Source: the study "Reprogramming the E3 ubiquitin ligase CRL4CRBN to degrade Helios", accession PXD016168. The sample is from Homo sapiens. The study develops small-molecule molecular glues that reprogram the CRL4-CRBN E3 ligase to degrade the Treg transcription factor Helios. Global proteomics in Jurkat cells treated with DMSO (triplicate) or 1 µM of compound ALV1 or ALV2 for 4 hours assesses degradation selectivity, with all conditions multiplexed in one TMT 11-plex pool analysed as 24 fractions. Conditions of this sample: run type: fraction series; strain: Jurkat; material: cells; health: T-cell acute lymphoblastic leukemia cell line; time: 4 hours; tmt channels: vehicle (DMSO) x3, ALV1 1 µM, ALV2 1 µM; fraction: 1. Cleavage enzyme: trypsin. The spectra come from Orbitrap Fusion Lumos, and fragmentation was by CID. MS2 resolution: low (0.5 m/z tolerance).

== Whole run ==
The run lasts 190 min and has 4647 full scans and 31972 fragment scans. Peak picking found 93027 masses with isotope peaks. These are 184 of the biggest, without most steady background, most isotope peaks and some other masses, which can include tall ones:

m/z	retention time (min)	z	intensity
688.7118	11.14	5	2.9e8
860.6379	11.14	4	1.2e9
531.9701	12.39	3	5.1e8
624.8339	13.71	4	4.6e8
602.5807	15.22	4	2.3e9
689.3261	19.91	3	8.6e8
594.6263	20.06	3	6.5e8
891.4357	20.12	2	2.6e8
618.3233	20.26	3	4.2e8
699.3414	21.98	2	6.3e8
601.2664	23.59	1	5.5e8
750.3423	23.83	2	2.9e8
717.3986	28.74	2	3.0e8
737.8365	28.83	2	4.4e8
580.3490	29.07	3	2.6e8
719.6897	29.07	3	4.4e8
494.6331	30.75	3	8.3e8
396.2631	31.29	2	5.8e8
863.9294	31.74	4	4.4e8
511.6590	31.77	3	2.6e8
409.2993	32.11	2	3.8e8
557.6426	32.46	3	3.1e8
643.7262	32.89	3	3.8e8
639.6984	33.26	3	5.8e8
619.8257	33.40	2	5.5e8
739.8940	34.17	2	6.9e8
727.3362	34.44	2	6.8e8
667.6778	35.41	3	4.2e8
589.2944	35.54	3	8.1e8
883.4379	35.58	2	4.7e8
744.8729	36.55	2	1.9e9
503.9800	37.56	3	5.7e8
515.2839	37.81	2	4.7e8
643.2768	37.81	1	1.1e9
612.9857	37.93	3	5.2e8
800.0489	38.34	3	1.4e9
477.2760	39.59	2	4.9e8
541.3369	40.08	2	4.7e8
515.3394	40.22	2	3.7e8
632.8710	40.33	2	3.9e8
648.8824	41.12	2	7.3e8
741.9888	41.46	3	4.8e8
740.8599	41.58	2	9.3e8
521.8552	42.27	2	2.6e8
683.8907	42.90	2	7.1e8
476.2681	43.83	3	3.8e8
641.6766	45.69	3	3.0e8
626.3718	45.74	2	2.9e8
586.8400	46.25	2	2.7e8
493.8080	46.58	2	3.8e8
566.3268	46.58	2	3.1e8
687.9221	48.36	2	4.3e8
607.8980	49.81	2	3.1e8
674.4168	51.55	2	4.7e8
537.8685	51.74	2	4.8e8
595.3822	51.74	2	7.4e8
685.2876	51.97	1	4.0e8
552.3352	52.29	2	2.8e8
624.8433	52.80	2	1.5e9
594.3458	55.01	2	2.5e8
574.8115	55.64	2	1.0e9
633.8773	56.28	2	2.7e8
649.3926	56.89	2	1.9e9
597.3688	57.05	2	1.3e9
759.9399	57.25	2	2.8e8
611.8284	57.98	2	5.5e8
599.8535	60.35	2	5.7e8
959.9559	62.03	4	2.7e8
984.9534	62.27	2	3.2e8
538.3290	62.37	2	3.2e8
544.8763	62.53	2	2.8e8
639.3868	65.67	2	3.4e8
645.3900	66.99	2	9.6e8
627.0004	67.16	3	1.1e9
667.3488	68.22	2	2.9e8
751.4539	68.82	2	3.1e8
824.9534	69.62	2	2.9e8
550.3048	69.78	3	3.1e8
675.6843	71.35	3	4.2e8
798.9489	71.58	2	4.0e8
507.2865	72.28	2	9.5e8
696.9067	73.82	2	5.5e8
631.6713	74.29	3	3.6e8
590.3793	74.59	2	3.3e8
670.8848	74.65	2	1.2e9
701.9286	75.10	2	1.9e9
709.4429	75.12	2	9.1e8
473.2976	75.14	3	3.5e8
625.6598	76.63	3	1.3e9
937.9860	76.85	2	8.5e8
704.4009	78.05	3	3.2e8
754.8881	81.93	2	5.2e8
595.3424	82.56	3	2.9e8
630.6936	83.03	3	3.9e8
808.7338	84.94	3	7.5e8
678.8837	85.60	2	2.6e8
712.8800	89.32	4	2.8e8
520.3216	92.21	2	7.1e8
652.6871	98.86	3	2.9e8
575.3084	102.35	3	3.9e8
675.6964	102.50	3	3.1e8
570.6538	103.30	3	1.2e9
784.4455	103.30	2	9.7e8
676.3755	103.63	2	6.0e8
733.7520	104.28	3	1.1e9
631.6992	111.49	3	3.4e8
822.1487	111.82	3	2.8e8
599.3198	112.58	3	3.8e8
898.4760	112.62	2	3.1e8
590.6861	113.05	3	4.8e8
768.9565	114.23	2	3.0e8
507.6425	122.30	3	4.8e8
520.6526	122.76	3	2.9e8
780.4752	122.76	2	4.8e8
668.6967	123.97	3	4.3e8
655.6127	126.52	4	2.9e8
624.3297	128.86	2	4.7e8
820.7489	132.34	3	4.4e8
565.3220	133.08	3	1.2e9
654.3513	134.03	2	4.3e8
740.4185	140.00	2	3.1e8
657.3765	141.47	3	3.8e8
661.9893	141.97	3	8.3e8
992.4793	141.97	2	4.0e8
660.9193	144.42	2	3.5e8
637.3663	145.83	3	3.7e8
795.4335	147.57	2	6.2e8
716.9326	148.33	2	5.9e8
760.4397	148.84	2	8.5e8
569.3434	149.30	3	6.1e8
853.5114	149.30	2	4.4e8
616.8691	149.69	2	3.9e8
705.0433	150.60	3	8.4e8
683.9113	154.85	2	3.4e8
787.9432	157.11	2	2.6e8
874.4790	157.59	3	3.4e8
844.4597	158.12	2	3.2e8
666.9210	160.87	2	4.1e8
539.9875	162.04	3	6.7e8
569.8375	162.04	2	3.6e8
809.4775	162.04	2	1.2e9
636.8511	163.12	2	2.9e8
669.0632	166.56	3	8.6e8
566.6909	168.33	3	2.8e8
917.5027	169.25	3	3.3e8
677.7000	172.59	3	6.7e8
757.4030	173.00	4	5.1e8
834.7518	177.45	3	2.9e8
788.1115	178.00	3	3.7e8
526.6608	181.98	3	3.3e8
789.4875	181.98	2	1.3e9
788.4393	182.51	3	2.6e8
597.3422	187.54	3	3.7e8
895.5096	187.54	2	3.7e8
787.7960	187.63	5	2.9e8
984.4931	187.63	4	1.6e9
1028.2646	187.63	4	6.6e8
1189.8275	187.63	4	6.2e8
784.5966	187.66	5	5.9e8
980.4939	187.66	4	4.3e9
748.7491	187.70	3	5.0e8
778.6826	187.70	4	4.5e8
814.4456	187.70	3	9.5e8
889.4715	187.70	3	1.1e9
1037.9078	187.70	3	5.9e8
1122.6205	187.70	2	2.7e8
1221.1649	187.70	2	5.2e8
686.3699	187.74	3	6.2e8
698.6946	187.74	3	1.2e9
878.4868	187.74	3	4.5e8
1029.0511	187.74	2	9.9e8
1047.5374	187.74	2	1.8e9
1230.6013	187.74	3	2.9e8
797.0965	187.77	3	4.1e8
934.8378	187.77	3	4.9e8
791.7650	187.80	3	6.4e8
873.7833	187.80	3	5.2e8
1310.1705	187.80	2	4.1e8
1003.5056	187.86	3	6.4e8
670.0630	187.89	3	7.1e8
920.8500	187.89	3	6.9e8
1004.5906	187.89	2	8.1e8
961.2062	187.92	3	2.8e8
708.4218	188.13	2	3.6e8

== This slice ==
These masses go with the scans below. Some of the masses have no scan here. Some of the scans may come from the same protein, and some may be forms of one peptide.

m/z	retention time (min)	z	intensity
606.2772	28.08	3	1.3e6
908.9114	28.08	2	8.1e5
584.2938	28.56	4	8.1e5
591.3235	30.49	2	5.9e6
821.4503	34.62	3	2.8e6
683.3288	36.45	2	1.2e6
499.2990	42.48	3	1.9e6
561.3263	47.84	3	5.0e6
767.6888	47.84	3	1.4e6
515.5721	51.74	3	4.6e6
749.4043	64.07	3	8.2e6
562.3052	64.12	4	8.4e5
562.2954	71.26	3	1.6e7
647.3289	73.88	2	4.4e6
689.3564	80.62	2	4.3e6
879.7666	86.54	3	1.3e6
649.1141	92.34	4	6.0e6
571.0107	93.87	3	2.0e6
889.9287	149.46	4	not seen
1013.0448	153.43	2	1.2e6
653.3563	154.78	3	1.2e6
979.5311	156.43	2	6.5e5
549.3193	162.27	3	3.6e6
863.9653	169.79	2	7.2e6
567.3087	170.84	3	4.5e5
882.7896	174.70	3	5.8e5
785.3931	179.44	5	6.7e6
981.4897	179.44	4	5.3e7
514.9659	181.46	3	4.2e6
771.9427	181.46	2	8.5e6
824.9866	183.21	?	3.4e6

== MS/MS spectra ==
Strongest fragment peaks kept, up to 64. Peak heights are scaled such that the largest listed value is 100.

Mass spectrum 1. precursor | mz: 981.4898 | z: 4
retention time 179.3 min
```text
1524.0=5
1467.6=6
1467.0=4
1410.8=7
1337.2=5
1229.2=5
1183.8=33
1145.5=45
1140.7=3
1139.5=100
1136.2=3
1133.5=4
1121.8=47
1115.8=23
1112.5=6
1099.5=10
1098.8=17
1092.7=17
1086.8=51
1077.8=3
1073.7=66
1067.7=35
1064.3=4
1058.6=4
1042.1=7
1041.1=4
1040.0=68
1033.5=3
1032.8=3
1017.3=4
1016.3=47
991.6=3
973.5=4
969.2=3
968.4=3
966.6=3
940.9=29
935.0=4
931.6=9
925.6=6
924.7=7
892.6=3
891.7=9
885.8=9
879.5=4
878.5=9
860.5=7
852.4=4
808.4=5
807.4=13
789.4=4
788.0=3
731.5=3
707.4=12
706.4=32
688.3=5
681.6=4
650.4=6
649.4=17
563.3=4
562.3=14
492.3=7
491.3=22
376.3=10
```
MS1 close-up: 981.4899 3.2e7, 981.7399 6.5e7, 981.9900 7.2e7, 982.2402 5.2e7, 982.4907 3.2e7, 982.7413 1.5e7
Possible sequences: {"[TMT6plex]-PSHSVDAHTAEVNC[Carbamidomethyl]LSFNPYSEFILATGSADK[TMT6plex]": "high"}
Peak labels: 376.3 y(1), 491.3 y(2), 562.3 y(3), 649.4 y(4), 706.4 y(5), 807.4 y(6), 878.5 y(7), 991.6 y(8), 852.4 b(6), 788.0 b(13)++, 1098.8 b(18)++, 891.7 b(22)+++, 940.9 b(23)+++, 1016.3 b(25)+++, 688.3 y(5)-H2O, 789.4 y(6)-H2O, 860.5 y(7)-H2O, 973.5 y(8)-H2O, 1133.5 a(9), 492.3 y(2) M+1, 563.3 y(3) M+1, 650.4 y(4) M+1, 707.4 y(5) M+1, 808.4 y(6) M+1, 879.5 y(7) M+1

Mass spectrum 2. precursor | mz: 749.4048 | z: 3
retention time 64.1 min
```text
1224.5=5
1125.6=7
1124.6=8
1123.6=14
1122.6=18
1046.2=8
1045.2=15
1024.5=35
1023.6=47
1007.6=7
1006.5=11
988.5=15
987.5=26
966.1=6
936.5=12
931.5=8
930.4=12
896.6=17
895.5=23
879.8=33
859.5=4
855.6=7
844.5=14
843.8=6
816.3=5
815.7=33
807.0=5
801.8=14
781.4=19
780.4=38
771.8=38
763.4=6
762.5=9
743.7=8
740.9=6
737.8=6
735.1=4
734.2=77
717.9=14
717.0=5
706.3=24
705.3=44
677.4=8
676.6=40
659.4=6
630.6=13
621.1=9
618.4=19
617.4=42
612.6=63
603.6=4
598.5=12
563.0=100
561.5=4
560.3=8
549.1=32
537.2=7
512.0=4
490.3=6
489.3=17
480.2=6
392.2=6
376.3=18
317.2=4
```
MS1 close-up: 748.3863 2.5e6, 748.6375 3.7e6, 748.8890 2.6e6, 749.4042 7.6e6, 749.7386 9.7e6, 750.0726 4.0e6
Possible sequences: {"[TMT6plex]-SYGPAPGAGHVQDYGALK[TMT6plex]": "high"}
Peak labels: 376.3 y(1), 489.3 y(2), 560.3 y(3), 617.4 y(4), 780.4 y(5), 895.5 y(6), 1023.6 y(7), 1122.6 y(8), 630.6 y(9)++, 771.8 y(13)++, 855.6 y(15)++, 317.2 b(1), 480.2 b(2), 537.2 b(3), 705.3 b(5), 859.5 b(7), 930.4 b(8), 987.5 b(9), 1124.6 b(10), 563.0 b(10)++, 612.6 b(11)++, 676.6 b(12)++, 734.2 b(13)++, 815.7 b(14)++, 879.8 b(16)++, 936.5 b(17)++, 1006.5 y(7)-NH3, 762.5 y(5)-H2O or y(13)-H2O++, 490.3 y(2) M+1, 618.4 y(4) M+1, 706.3 b(5) M+1, 781.4 y(5) M+1, 931.5 b(8) M+1, 988.5 b(9) M+1, 1007.6 y(7)-NH3 M+1, 1024.5 y(7) M+1, 1123.6 y(8) M+1

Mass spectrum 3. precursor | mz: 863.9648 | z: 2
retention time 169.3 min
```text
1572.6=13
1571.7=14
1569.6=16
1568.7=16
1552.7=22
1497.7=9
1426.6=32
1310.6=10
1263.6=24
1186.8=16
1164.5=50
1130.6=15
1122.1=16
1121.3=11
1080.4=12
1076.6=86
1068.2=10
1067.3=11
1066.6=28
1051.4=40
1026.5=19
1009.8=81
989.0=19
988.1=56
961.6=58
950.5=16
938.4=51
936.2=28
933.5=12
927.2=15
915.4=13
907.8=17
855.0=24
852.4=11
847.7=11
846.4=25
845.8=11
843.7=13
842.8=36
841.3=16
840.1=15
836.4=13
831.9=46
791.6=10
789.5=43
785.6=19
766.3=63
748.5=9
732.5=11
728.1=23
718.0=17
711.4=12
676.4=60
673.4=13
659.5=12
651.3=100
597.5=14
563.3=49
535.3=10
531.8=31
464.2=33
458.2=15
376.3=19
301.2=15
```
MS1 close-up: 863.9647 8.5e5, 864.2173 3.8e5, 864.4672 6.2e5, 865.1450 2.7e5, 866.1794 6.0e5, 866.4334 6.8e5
Possible sequences: {"[TMT6plex]-AYVLLGDDSFLER": "high"}
Peak labels: 651.3 y(5), 766.3 y(6), 938.4 y(8), 1051.4 y(9), 1164.5 y(10), 1263.6 y(11), 1426.6 y(12), 301.2 b(1), 464.2 b(2), 563.3 b(3), 676.4 b(4), 789.5 b(5), 846.4 b(6), 961.6 b(7), 1076.6 b(8), 1310.6 b(10), 1552.7 b(12), 535.3 a(3), 933.5 a(7), 855.0 parent-H2O++

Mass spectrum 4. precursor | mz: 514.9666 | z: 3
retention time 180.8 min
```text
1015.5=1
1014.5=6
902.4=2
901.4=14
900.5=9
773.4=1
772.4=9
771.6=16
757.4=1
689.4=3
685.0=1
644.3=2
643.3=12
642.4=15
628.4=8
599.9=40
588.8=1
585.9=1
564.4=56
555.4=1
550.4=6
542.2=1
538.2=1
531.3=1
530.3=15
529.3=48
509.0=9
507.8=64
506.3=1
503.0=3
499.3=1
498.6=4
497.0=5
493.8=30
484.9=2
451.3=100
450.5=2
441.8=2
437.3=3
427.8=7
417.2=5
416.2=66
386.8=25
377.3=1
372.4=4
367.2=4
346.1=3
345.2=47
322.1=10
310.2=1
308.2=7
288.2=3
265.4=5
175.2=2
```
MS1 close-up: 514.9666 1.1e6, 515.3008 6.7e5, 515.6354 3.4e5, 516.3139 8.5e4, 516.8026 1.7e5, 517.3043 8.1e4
Possible sequences: {"[TMT6plex]-HYLEELLAGLR": "high"}
Peak labels: 288.2 y(2), 345.2 y(3), 416.2 y(4), 529.3 y(5), 642.4 y(6), 771.6 y(7), 900.5 y(8), 367.2 b(1), 901.4 b(5), 1014.5 b(6), 564.4 b(7)++, 599.9 b(8)++, 628.4 b(9)++, 441.8 y(8)-H2O++, 322.1 b(3)++ or y(6)++, 451.3 b(5)++ or y(8)++, 417.2 y(4) M+1, 902.4 b(5) M+1, 1015.5 b(6) M+1

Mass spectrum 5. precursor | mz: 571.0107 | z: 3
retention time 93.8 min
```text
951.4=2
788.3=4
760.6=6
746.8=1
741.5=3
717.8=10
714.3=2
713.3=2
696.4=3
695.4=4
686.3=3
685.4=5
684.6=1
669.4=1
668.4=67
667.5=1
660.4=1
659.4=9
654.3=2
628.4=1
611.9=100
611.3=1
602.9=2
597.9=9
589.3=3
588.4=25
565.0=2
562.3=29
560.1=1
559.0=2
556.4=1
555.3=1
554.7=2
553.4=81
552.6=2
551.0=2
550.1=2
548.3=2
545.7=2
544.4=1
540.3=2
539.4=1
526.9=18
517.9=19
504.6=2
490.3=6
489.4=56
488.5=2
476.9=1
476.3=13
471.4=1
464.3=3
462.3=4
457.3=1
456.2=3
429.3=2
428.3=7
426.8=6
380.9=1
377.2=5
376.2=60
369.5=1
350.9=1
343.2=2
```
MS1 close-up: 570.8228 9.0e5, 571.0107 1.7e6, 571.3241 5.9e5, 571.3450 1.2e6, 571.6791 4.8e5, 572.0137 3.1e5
Possible sequences: {"[TMT6plex]-HQLEDVTAVLK[TMT6plex]": "high"}
Peak labels: 376.2 y(1), 489.4 y(2), 588.4 y(3), 659.4 y(4), 760.6 y(5), 426.8 b(5)++, 951.4 b(6), 476.3 b(6)++, 526.9 b(7)++, 562.3 b(8)++, 611.9 b(9)++, 668.4 b(10)++, 517.9 b(7)-H2O++, 553.4 b(8)-H2O++, 602.9 b(9)-H2O++, 377.2 y(1) M+1, 490.3 y(2) M+1, 589.3 y(3) M+1, 660.4 y(4) M+1

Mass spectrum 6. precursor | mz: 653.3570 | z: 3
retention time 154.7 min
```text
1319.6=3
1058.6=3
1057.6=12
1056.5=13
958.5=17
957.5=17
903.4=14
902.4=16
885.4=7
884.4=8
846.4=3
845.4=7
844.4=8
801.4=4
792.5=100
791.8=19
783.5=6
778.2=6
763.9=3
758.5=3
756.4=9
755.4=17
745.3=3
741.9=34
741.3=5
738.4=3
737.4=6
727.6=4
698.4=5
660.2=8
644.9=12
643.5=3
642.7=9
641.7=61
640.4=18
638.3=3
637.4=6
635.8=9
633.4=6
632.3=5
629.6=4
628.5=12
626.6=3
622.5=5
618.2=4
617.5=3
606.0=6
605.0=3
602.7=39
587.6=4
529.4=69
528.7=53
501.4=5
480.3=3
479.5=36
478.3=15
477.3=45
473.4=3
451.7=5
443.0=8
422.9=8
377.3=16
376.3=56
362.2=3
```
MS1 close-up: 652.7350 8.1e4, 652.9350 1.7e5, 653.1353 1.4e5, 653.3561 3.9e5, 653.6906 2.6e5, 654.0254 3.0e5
Possible sequences: {"[TMT6plex]-TPS[Formyl]SDVLVFDYTK[TMT6plex]": "very low", "[TMT6plex]-TPSS[Formyl]DVLVFDYTK[TMT6plex]": "very low", "[TMT6plex]-T[Formyl]PSSDVLVFDYTK[TMT6plex]": "very low"}
Positional isomers that this scan does not fully resolve.
Peak labels, assuming the first: 376.3 y(1), 477.3 y(2), 640.4 y(3), 755.4 y(4), 902.4 y(5), 451.7 y(5)++, 501.4 y(6)++, 745.3 b(5), 844.4 b(6), 422.9 b(6)++, 957.5 b(7), 479.5 b(7)++, 1056.5 b(8), 528.7 b(8)++, 602.7 b(9)++, 741.3 b(11)++, 791.8 b(12)++, 737.4 y(4)-H2O, 884.4 y(5)-H2O, 377.3 y(1) M+1, 478.3 y(2) M+1, 756.4 y(4) M+1

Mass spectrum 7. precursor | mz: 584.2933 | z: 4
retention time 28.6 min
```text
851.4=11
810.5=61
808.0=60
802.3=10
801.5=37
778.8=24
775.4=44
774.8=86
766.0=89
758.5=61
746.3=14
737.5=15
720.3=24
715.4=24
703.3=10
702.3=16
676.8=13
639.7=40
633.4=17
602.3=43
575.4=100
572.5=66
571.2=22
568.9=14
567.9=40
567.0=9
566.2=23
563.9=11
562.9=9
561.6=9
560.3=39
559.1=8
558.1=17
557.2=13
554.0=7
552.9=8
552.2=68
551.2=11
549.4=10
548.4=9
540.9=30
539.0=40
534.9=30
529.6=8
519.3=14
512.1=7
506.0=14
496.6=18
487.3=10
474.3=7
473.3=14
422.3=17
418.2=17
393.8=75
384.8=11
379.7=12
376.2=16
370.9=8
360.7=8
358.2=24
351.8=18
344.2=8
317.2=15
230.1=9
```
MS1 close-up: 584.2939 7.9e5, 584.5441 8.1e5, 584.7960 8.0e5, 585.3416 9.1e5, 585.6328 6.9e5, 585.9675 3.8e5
Possible sequences: {"K[TMT6plex]EDLAGGSLHDYVSNTENR": "high"}
Peak labels: 418.2 y(3), 519.3 y(4), 633.4 y(5), 720.3 y(6), 549.4 y(9)++, 746.3 y(13)++, 774.8 y(14)++, 810.5 y(15)++, 487.3 b(2), 602.3 b(3), 715.4 b(4), 358.2 b(4)++, 393.8 b(5)++, 422.3 b(6)++, 758.5 b(12)++, 808.0 b(13)++, 539.0 b(13)+++, 851.4 b(14)++, 639.7 b(16)+++, 702.3 y(6)-H2O

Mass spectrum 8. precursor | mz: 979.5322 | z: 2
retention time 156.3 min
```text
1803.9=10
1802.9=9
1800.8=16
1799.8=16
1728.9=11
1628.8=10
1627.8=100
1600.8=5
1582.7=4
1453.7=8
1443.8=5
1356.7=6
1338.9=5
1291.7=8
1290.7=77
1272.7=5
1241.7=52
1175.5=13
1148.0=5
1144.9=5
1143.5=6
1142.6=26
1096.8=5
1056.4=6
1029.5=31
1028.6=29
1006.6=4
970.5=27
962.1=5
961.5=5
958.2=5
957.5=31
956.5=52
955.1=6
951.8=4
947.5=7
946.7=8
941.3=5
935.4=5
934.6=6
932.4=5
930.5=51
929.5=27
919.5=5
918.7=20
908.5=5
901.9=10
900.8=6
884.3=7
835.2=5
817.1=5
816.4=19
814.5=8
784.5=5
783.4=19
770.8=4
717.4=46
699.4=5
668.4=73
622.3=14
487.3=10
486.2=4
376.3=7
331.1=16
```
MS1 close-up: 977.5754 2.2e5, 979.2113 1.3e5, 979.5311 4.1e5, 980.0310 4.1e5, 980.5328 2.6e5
Possible sequences: {"[TMT6plex]-TPSSDVLVFDYT[Formyl]K[TMT6plex]": "fairly high"}
Peak labels: 376.3 y(1), 668.4 y(3), 783.4 y(4), 930.5 y(5), 1029.5 y(6), 1142.6 y(7), 1241.7 y(8), 1356.7 y(9), 1443.8 y(10), 1627.8 y(12), 814.5 y(12)++, 331.1 b(1), 717.4 b(5), 816.4 b(6), 929.5 b(7), 1028.6 b(8), 1175.5 b(9), 1290.7 b(10), 1453.7 b(11), 1582.7 b(12), 699.4 b(5)-H2O, 1272.7 b(10)-H2O, 487.3 a(3) or y(2)-H2O, 970.5 parent-H2O++, 784.5 y(4) M+1, 1143.5 y(7) M+1, 1291.7 b(10) M+1, 1628.8 y(12) M+1

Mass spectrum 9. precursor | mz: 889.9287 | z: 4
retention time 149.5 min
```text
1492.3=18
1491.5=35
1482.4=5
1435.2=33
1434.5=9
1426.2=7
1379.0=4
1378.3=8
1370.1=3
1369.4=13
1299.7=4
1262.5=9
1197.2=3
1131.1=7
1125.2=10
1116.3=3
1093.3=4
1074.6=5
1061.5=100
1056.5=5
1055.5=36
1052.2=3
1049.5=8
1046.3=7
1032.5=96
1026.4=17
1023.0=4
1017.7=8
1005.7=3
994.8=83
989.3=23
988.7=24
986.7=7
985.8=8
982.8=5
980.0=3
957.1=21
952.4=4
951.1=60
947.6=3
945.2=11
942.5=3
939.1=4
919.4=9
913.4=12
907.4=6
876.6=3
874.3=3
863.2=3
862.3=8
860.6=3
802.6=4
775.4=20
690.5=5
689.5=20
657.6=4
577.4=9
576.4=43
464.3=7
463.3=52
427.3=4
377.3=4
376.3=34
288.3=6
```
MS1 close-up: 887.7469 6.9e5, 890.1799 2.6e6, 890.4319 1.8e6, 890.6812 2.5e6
Possible sequences: {"EAESC[Carbamidomethyl]DC[Carbamidomethyl]LQGFQLTHSLGGGTGSGM[Oxidation]GTLLISK[TMT6plex]": "medium", "EAESC[Carbamidomethyl]DC[Carbamidomethyl]LQGFQLTHSLGGGTGSGM[Oxidation]GTLLLSK[TMT6plex]": "very low"}
The sequence fits with Ile and with Leu.
Peak labels, assuming the first: 376.3 y(1), 463.3 y(2), 576.4 y(3), 689.5 y(4), 802.6 y(5), 1131.1 y(21)++, 1093.3 b(9), 989.3 b(17)++, 1017.7 b(18)++, 1074.6 b(20)++, 1125.2 b(21)++, 1197.2 b(23)++, 1378.3 b(27)++, 1434.5 b(28)++, 1491.5 b(29)++, 980.0 b(17)-H2O++, 1369.4 b(27)-H2O++ or b(27)-NH3++, 377.3 y(1) M+1, 464.3 y(2) M+1, 577.4 y(3) M+1, 690.5 y(4) M+1

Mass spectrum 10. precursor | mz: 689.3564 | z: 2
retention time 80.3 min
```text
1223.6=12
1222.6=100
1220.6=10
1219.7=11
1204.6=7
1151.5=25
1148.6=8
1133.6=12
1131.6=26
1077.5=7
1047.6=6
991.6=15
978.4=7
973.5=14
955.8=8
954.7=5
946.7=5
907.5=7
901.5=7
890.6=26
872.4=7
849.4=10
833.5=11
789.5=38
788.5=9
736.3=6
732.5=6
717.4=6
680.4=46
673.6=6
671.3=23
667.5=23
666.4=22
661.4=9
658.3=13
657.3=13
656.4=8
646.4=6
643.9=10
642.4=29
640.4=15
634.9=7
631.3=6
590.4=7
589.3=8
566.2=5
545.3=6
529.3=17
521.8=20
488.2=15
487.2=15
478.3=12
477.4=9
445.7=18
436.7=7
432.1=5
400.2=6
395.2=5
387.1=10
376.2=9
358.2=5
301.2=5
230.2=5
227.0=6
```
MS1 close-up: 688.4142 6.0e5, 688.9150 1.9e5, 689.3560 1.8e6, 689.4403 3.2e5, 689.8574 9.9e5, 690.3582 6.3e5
Possible sequences: {"[TMT6plex]-AVEIFTTC[Carbamidomethyl]AH": "high"}
Peak labels: 227.0 y(2), 387.1 y(3), 488.2 y(4), 589.3 y(5), 736.3 y(6), 849.4 y(7), 978.4 y(8), 1077.5 y(9), 301.2 b(1), 400.2 b(2), 529.3 b(3), 642.4 b(4), 789.5 b(5), 890.6 b(6), 991.6 b(7), 1151.5 b(8), 1222.6 b(9), 872.4 b(6)-H2O, 973.5 b(7)-H2O, 1133.6 b(8)-H2O, 1204.6 b(9)-H2O, 680.4 parent-H2O++, 1223.6 b(9) M+1

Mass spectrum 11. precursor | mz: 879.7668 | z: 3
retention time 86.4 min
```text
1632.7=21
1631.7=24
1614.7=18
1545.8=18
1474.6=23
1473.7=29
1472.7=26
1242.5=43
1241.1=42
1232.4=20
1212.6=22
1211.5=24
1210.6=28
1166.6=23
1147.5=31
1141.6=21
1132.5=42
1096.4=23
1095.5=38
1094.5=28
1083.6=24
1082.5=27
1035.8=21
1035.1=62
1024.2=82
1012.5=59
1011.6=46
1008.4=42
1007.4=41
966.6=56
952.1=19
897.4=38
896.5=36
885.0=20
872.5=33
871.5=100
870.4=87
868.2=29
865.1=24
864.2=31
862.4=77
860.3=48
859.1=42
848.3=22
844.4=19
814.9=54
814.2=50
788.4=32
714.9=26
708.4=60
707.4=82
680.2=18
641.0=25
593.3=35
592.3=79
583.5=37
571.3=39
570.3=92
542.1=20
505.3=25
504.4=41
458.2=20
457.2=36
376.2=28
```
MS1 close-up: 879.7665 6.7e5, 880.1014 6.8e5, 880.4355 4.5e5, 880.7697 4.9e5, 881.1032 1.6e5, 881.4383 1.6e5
Possible sequences: {"[TMT6plex]-VQLPNDDAQFDASHYDSEK[TMT6plex]": "high"}
Peak labels: 376.2 y(1), 505.3 y(2), 592.3 y(3), 707.4 y(4), 870.4 y(5), 1007.4 y(6), 504.4 y(6)++, 1094.5 y(7), 583.5 y(8)++, 641.0 y(9)++, 814.2 y(12)++, 871.5 y(13)++, 457.2 b(2), 570.3 b(3), 896.5 b(6), 1011.6 b(7), 1082.5 b(8), 1210.6 b(9), 1472.7 b(11), 571.3 b(3) M+1, 593.3 y(3) M+1, 1083.6 b(8) M+1, 1211.5 b(9) M+1, 1473.7 b(11) M+1

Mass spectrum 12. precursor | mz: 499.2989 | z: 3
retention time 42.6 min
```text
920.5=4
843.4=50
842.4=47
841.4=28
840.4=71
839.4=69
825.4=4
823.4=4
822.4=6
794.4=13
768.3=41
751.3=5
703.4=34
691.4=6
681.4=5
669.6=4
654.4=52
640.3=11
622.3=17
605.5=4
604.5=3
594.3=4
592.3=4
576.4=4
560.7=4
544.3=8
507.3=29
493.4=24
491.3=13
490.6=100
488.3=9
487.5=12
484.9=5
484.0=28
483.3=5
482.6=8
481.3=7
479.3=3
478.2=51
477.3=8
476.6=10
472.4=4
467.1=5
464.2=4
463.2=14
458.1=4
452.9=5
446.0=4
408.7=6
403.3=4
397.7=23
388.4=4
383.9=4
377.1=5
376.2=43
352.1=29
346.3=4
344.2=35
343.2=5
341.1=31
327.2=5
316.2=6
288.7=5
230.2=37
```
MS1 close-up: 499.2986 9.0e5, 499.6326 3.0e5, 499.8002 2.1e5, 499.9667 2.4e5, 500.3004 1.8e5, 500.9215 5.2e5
Possible sequences: no confident match

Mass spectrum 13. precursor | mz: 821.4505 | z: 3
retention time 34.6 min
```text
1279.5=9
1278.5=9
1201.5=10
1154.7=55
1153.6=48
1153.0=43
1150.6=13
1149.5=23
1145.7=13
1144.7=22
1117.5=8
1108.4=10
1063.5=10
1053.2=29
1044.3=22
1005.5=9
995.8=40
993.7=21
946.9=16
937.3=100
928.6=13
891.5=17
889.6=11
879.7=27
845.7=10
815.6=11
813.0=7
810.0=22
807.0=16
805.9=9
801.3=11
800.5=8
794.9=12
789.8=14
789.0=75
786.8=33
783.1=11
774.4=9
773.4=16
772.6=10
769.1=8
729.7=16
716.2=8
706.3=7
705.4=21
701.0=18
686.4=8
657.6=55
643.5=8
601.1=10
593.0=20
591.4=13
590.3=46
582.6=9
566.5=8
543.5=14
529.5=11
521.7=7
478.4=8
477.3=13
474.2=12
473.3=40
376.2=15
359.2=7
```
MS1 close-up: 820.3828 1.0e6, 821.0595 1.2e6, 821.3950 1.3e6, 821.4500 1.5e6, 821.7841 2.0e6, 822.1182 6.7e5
Possible sequences: {"[TMT6plex]-EGK[TMT6plex]PGGTVESGNGEDLTK[TMT6plex]": "high"}
Peak labels: 376.2 y(1), 477.3 y(2), 590.3 y(3), 705.4 y(4), 891.5 y(6), 1005.5 y(7), 1149.5 y(9), 1278.5 y(10), 773.4 b(3), 543.5 b(7)++, 593.0 b(8)++, 657.6 b(9)++, 701.0 b(10)++, 786.8 b(12)++, 879.7 b(14)++, 937.3 b(15)++, 993.7 b(16)++, 805.9 b(13)-H2O++, 591.4 y(3) M+1, 706.3 y(4) M+1, 774.4 b(3) M+1, 1150.6 y(9) M+1, 1279.5 y(10) M+1

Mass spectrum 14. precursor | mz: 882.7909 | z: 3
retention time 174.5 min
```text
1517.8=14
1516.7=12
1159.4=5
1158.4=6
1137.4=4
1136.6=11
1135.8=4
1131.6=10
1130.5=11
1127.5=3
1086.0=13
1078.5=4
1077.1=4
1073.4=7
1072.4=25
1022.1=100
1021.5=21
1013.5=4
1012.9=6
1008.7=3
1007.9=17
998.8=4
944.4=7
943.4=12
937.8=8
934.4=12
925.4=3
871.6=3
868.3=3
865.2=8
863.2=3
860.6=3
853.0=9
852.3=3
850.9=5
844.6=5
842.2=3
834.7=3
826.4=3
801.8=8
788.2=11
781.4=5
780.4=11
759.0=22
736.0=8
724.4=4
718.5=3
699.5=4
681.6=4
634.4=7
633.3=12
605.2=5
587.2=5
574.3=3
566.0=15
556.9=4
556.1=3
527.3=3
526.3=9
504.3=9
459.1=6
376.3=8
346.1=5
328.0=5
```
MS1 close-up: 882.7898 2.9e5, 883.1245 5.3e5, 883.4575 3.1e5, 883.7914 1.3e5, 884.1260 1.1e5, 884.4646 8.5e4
Possible sequences: {"DETMQPAK[TMT6plex]PSFLEYFEQK[TMT6plex]": "high"}
Peak labels: 376.3 y(1), 504.3 y(2), 633.3 y(3), 780.4 y(4), 943.4 y(5), 1516.7 y(10), 759.0 y(10)++, 1021.5 y(13)++, 1086.0 y(14)++, 346.1 b(3), 605.2 b(5), 1130.5 b(8), 566.0 b(8)++, 788.2 b(12)++, 852.3 b(13)++, 934.4 b(14)++, 1007.9 b(15)++, 328.0 b(3)-H2O, 459.1 b(4)-H2O, 587.2 b(5)-H2O, 1072.4 y(6) or b(16)++, 781.4 y(4) M+1, 944.4 y(5) M+1, 1131.6 b(8) M+1, 1517.8 y(10) M+1

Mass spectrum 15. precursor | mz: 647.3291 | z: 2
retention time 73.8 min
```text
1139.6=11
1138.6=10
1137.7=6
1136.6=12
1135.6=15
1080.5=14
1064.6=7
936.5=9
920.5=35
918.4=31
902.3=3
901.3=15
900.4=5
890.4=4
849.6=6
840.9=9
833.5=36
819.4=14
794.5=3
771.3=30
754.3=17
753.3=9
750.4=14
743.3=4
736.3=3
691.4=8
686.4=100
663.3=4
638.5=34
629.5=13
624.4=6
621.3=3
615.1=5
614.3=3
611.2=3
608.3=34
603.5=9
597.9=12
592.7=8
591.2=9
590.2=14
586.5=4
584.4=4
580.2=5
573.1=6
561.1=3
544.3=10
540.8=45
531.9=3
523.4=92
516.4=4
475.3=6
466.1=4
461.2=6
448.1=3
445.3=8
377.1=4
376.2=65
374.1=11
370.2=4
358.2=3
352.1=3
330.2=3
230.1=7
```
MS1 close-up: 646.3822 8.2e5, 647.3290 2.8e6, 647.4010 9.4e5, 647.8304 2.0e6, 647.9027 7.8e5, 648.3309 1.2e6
Possible sequences: {"VNC[Carbamidomethyl]SFYFK[TMT6plex]": "high"}
Peak labels: 376.2 y(1), 523.4 y(2), 686.4 y(3), 833.5 y(4), 920.5 y(5), 1080.5 y(6), 540.8 y(6)++, 597.9 y(7)++, 374.1 b(3), 461.2 b(4), 608.3 b(5), 771.3 b(6), 918.4 b(7), 358.2 y(1)-H2O, 590.2 b(5)-H2O, 753.3 b(6)-H2O, 754.3 b(6)-NH3, 900.4 b(7)-H2O, 901.3 b(7)-NH3, 890.4 a(7), 638.5 parent-H2O++, 377.1 y(1) M+1, 902.3 b(7)-NH3 M+1

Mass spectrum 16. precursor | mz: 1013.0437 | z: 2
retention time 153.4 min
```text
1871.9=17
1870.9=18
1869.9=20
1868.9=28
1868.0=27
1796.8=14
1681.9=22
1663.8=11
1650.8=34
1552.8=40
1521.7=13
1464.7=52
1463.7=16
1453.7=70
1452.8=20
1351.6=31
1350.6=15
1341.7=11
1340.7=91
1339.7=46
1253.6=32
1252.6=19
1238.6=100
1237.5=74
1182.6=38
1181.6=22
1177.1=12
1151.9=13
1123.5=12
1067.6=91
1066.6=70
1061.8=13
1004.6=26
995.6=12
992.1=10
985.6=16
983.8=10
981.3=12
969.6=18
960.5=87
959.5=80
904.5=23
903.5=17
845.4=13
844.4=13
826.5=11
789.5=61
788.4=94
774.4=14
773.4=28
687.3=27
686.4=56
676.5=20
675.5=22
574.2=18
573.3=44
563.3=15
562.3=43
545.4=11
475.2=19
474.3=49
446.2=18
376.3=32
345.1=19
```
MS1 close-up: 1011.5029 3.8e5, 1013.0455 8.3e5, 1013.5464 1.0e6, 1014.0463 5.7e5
Possible sequences: {"[TMT6plex]-DEVLSADYDLLGEK[TMT6plex]": "high"}
Peak labels: 376.3 y(1), 562.3 y(3), 675.5 y(4), 788.4 y(5), 903.5 y(6), 1066.6 y(7), 1181.6 y(8), 1252.6 y(9), 1339.7 y(10), 1452.8 y(11), 345.1 b(1), 474.3 b(2), 573.3 b(3), 686.4 b(4), 773.4 b(5), 844.4 b(6), 959.5 b(7), 1237.5 b(9), 1350.6 b(10), 1463.7 b(11), 1663.8 y(13)-NH3, 826.5 b(6)-H2O, 446.2 a(2), 545.4 a(3) or y(3)-NH3, 475.2 b(2) M+1, 563.3 y(3) M+1, 574.2 b(3) M+1, 687.3 b(4) M+1, 774.4 b(5) M+1, 789.5 y(5) M+1

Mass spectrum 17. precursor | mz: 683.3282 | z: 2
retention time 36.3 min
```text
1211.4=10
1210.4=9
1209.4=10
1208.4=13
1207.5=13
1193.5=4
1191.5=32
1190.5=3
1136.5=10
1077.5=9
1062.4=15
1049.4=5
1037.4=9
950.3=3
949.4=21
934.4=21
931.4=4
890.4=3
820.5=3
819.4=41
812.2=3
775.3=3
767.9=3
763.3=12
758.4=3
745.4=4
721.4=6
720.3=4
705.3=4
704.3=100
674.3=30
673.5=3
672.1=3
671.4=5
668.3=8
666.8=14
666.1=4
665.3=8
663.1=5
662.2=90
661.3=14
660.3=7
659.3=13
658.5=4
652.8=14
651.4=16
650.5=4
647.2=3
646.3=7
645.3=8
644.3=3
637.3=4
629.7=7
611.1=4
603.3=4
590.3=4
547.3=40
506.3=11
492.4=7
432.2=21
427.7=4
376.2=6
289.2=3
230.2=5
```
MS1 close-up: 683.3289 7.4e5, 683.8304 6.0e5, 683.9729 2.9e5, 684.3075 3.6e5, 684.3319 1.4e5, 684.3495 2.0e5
Possible sequences: {"[TMT6plex]-SDDDTWIER": "high"}
Peak labels: 603.3 y(4), 704.3 y(5), 819.4 y(6), 934.4 y(7), 1049.4 y(8), 432.2 b(2), 547.3 b(3), 662.2 b(4), 763.3 b(5), 949.4 b(6), 1062.4 b(7), 1191.5 b(8), 644.3 b(4)-H2O, 745.4 b(5)-H2O, 931.4 b(6)-H2O, 289.2 a(1), 674.3 parent-H2O++, 663.1 b(4) M+1, 705.3 y(5) M+1, 820.5 y(6) M+1, 950.3 b(6) M+1

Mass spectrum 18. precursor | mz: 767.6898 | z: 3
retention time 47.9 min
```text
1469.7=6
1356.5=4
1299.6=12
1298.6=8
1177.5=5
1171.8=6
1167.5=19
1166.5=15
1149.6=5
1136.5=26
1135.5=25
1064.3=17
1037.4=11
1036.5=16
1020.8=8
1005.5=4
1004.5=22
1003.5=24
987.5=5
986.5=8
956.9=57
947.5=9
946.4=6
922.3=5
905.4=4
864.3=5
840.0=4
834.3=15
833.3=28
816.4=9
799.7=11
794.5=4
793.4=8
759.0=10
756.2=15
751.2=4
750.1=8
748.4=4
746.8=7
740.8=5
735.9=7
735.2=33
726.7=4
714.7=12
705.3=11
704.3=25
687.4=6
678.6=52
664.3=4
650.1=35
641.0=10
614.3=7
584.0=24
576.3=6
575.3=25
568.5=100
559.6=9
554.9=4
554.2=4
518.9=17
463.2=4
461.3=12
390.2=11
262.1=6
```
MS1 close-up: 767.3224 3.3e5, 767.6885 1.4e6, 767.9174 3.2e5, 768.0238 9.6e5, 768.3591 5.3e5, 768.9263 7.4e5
Possible sequences: {"[TMT6plex]-M[Oxidation]ATDEENVYGLEENAQSR": "high"}
Peak labels: 262.1 y(2), 390.2 y(3), 461.3 y(4), 575.3 y(5), 704.3 y(6), 833.3 y(7), 946.4 y(8), 1003.5 y(9), 1166.5 y(10), 584.0 y(10)++, 664.3 b(4), 793.4 b(5), 922.3 b(6), 1036.5 b(7), 518.9 b(7)++, 1135.5 b(8), 568.5 b(8)++, 1298.6 b(9), 650.1 b(9)++, 678.6 b(10)++, 735.2 b(11)++, 799.7 b(12)++, 956.9 b(15)++, 1064.3 b(17)++, 687.4 y(6)-NH3, 816.4 y(7)-NH3, 986.5 y(9)-NH3, 1149.6 y(10)-NH3, 641.0 b(9)-H2O++, 947.5 b(15)-H2O++, 576.3 y(5) M+1, 705.3 y(6) M+1, 794.5 b(5) M+1, 834.3 y(7) M+1, 987.5 y(9)-NH3 M+1, 1037.4 b(7) M+1

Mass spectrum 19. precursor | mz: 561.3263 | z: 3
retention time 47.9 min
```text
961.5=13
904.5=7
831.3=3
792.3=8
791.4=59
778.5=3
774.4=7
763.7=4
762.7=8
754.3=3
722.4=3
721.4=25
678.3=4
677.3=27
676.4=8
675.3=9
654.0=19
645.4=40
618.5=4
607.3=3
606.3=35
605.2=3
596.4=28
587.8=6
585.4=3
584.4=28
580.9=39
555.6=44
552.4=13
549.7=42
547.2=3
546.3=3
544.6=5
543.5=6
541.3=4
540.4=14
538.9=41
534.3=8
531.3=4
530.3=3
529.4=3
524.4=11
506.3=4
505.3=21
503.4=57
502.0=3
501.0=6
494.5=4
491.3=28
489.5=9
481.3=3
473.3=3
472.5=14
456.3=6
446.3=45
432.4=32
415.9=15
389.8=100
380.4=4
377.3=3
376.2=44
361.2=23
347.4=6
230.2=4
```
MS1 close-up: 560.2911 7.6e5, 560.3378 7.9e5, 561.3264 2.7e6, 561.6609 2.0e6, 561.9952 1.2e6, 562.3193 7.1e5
Possible sequences: {"[TMT6plex]-LLQHGINADDK[TMT6plex]": "high"}
Peak labels: 376.2 y(1), 491.3 y(2), 606.3 y(3), 677.3 y(4), 791.4 y(5), 904.5 y(6), 961.5 y(7), 481.3 y(7)++, 549.7 y(8)++, 456.3 b(2), 584.4 b(3), 721.4 b(4), 361.2 b(4)++, 778.5 b(5), 389.8 b(5)++, 446.3 b(6)++, 503.4 b(7)++, 538.9 b(8)++, 596.4 b(9)++, 654.0 b(10)++, 774.4 y(5)-NH3, 555.6 parent-H2O+++, 377.3 y(1) M+1, 585.4 b(3) M+1, 607.3 y(3) M+1, 678.3 y(4) M+1, 722.4 b(4) M+1, 792.3 y(5) M+1

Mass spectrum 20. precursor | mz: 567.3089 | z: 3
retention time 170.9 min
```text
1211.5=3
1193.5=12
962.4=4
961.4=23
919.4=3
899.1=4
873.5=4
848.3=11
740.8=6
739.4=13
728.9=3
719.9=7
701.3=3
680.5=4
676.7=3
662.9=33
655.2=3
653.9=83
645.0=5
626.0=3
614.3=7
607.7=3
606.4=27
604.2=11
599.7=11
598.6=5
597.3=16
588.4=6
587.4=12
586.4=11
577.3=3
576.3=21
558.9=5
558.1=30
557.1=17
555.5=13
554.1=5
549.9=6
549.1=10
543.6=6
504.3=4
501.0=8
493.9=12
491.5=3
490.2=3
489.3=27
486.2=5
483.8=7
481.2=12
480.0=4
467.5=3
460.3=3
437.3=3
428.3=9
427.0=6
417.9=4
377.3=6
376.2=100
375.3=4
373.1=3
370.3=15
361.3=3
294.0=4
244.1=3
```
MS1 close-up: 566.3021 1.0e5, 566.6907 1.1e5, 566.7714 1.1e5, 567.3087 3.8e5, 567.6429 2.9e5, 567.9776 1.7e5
Possible sequences: {"NEEIQSFIYSLK[TMT6plex]": "high"}
Peak labels: 376.2 y(1), 489.3 y(2), 576.3 y(3), 739.4 y(4), 370.3 y(4)++, 728.9 y(10)++, 244.1 b(2), 373.1 b(3), 486.2 b(4), 614.3 b(5), 701.3 b(6), 848.3 b(7), 961.4 b(8), 481.2 b(8)++, 1211.5 b(10), 606.4 b(10)++, 662.9 b(11)++, 1193.5 b(10)-H2O, 653.9 b(11)-H2O++, 377.3 y(1) M+1, 490.2 y(2) M+1, 577.3 y(3) M+1, 962.4 b(8) M+1

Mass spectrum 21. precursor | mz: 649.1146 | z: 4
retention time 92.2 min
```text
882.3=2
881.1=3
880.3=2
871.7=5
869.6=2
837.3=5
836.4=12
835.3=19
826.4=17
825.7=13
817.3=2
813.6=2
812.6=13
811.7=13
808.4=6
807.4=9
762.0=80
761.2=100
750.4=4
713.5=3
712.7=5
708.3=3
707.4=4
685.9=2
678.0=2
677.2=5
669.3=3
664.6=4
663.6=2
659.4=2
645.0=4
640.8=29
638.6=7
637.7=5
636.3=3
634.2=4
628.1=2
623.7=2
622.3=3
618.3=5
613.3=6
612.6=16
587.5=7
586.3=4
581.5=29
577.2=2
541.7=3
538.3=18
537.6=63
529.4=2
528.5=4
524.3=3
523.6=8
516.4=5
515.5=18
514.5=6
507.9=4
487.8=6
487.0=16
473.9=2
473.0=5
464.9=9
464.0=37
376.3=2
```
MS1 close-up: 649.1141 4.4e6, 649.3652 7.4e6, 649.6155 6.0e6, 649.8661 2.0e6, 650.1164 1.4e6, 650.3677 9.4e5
Possible sequences: {"[TMT6plex]-VC[Carbamidomethyl]FAQHTPSLPAESPRPLK[TMT6plex]": "high"}
Peak labels: 376.3 y(1), 586.3 y(3), 464.0 y(6)++, 612.6 y(9)++, 761.2 y(12)++, 811.7 y(13)++, 636.3 b(3), 707.4 b(4), 835.3 b(5), 487.0 b(6)++, 537.6 b(7)++, 825.7 b(13)-H2O++, 807.4 a(5), 836.4 b(5) M+1

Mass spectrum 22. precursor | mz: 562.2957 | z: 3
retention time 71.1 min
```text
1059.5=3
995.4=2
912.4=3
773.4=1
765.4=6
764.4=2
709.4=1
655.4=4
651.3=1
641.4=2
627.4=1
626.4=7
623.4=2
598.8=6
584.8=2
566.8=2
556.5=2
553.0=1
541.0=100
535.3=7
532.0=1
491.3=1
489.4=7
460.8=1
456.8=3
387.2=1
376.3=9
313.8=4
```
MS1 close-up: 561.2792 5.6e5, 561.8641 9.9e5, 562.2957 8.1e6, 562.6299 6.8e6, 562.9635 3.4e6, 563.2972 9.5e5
Possible sequences: {"[TMT6plex]-GGFC[Carbamidomethyl]NFM[Oxidation]HLK[TMT6plex]": "high"}
Peak labels: 376.3 y(1), 489.4 y(2), 626.4 y(3), 313.8 y(3)++, 491.3 b(3), 651.3 b(4), 765.4 b(5), 912.4 b(6), 456.8 b(6)++, 1059.5 b(7), 598.8 b(8)++, 655.4 b(9)++, 556.5 parent-H2O+++, 627.4 y(3) M+1

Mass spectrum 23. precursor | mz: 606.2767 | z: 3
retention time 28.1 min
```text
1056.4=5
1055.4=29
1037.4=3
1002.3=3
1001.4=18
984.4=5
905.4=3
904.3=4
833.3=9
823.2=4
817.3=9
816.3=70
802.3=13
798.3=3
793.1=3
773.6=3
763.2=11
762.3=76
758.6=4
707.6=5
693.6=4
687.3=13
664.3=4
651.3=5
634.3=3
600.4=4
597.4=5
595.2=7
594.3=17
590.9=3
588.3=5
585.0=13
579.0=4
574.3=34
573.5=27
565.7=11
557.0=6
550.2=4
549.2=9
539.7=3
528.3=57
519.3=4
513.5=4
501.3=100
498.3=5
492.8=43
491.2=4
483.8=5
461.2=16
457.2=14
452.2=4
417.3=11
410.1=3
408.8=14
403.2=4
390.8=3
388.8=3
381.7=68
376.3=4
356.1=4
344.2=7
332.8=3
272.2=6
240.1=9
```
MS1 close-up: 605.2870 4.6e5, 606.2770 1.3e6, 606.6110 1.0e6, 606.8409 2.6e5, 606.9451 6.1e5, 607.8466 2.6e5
Possible sequences: {"[TMT6plex]-AC[Carbamidomethyl]PEEPAAPS[Phospho]PEPR": "high"}
Peak labels: 272.2 y(2), 498.3 y(4), 762.3 y(6), 381.7 y(6)++, 833.3 y(7), 417.3 y(7)++, 904.3 y(8), 1001.4 y(9), 501.3 y(9)++, 565.7 y(10)++, 461.2 b(2), 687.3 b(4), 816.3 b(5), 457.2 b(6)++, 984.4 b(7), 492.8 b(7)++, 1055.4 b(8), 528.3 b(8)++, 664.3 y(6)-H3PO4, 332.8 y(6)-H3PO4++, 452.2 y(9)-H3PO4++, 798.3 b(5)-H2O, 1037.4 b(8)-H2O, 573.5 parent-H3PO4+++, 763.2 y(6) M+1, 817.3 b(5) M+1, 1002.3 y(9) M+1, 1056.4 b(8) M+1

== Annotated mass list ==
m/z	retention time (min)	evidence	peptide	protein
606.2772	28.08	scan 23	[TMT6plex]-AC[Carbamidomethyl]PEEPAAPS[Phospho]PEPR	KBTBD11
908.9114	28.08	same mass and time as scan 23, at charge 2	[TMT6plex]-AC[Carbamidomethyl]PEEPAAPS[Phospho]PEPR	KBTBD11
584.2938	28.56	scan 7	K[TMT6plex]EDLAGGSLHDYVSNTENR	GIMAP1
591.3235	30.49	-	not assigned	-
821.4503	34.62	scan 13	[TMT6plex]-EGK[TMT6plex]PGGTVESGNGEDLTK[TMT6plex]	DBR1
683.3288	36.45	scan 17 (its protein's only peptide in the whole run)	[TMT6plex]-SDDDTWIER	NBEAL1 (rests on one peptide)
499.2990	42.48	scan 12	not assigned	-
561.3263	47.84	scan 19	[TMT6plex]-LLQHGINADDK[TMT6plex]	IPO9
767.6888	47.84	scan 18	[TMT6plex]-M[Oxidation]ATDEENVYGLEENAQSR	GIMAP1
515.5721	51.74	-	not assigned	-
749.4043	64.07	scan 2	[TMT6plex]-SYGPAPGAGHVQDYGALK[TMT6plex]	a variant or close relative of AIMP2
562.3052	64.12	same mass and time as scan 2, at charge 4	[TMT6plex]-SYGPAPGAGHVQDYGALK[TMT6plex]	a variant or close relative of AIMP2
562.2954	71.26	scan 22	[TMT6plex]-GGFC[Carbamidomethyl]NFM[Oxidation]HLK[TMT6plex]	U2AF1
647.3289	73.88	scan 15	VNC[Carbamidomethyl]SFYFK[TMT6plex]	U2AF1 (or a close relative)
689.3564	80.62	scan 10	[TMT6plex]-AVEIFTTC[Carbamidomethyl]AH	IPO9
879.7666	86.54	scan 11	[TMT6plex]-VQLPNDDAQFDASHYDSEK[TMT6plex]	RBBP4
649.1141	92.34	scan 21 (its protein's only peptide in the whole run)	[TMT6plex]-VC[Carbamidomethyl]FAQHTPSLPAESPRPLK[TMT6plex]	CLCN3 (rests on one peptide)
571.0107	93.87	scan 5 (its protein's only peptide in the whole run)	[TMT6plex]-HQLEDVTAVLK[TMT6plex]	ARAP2 (rests on one peptide)
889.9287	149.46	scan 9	EAESC[Carbamidomethyl]DC[Carbamidomethyl]LQGFQLTHSLGGGTGSGM[Oxidation]GTLLISK[TMT6plex] (I or L uncertain)	TUBB (or a close relative)
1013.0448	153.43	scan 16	[TMT6plex]-DEVLSADYDLLGEK[TMT6plex]	EED
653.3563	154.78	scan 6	[TMT6plex]-TPS[Formyl]SDVLVFDYTK[TMT6plex] (site uncertain)	RBBP4 (or a close relative)
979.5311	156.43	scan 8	[TMT6plex]-TPSSDVLVFDYT[Formyl]K[TMT6plex]	RBBP4 (or a close relative)
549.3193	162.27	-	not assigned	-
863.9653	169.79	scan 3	[TMT6plex]-AYVLLGDDSFLER	EDEM3
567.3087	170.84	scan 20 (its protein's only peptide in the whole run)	NEEIQSFIYSLK[TMT6plex]	FSD1 (rests on one peptide)
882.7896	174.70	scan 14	DETMQPAK[TMT6plex]PSFLEYFEQK[TMT6plex]	STK4
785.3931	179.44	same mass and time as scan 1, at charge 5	[TMT6plex]-PSHSVDAHTAEVNC[Carbamidomethyl]LSFNPYSEFILATGSADK[TMT6plex]	RBBP4
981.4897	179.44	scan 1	[TMT6plex]-PSHSVDAHTAEVNC[Carbamidomethyl]LSFNPYSEFILATGSADK[TMT6plex]	RBBP4
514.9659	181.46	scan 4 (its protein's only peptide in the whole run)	[TMT6plex]-HYLEELLAGLR	AP5B1 (rests on one peptide)
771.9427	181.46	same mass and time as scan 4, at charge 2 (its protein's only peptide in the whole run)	[TMT6plex]-HYLEELLAGLR	AP5B1 (rests on one peptide)
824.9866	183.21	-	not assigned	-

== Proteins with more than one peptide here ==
- Scans 1, 6, 8 and 11: 3 peptides of Histone-binding protein RBBP4 (RBBP4, Q09028). These scans cover residues 84-102, 144-156 and 265-296 of its 425 residues. 1 of the peptides could also come from a close relative.
- Scans 7 and 18: 2 peptides of GTPase IMAP family member 1 (GIMAP1, Q8WWP7). These scans cover residues 6-23 and 154-172 of its 306 residues.
- Scans 10 and 19: 2 peptides of Importin-9 (IPO9, Q96P70). These scans cover residues 211-220 and 866-876 of its 1041 residues.
- Scans 15 and 22: 2 peptides of Splicing factor U2AF 35 kDa subunit (U2AF1, Q01081). These scans cover residues 16-23 and 166-175 of its 240 residues. 1 of the peptides could also come from a close relative.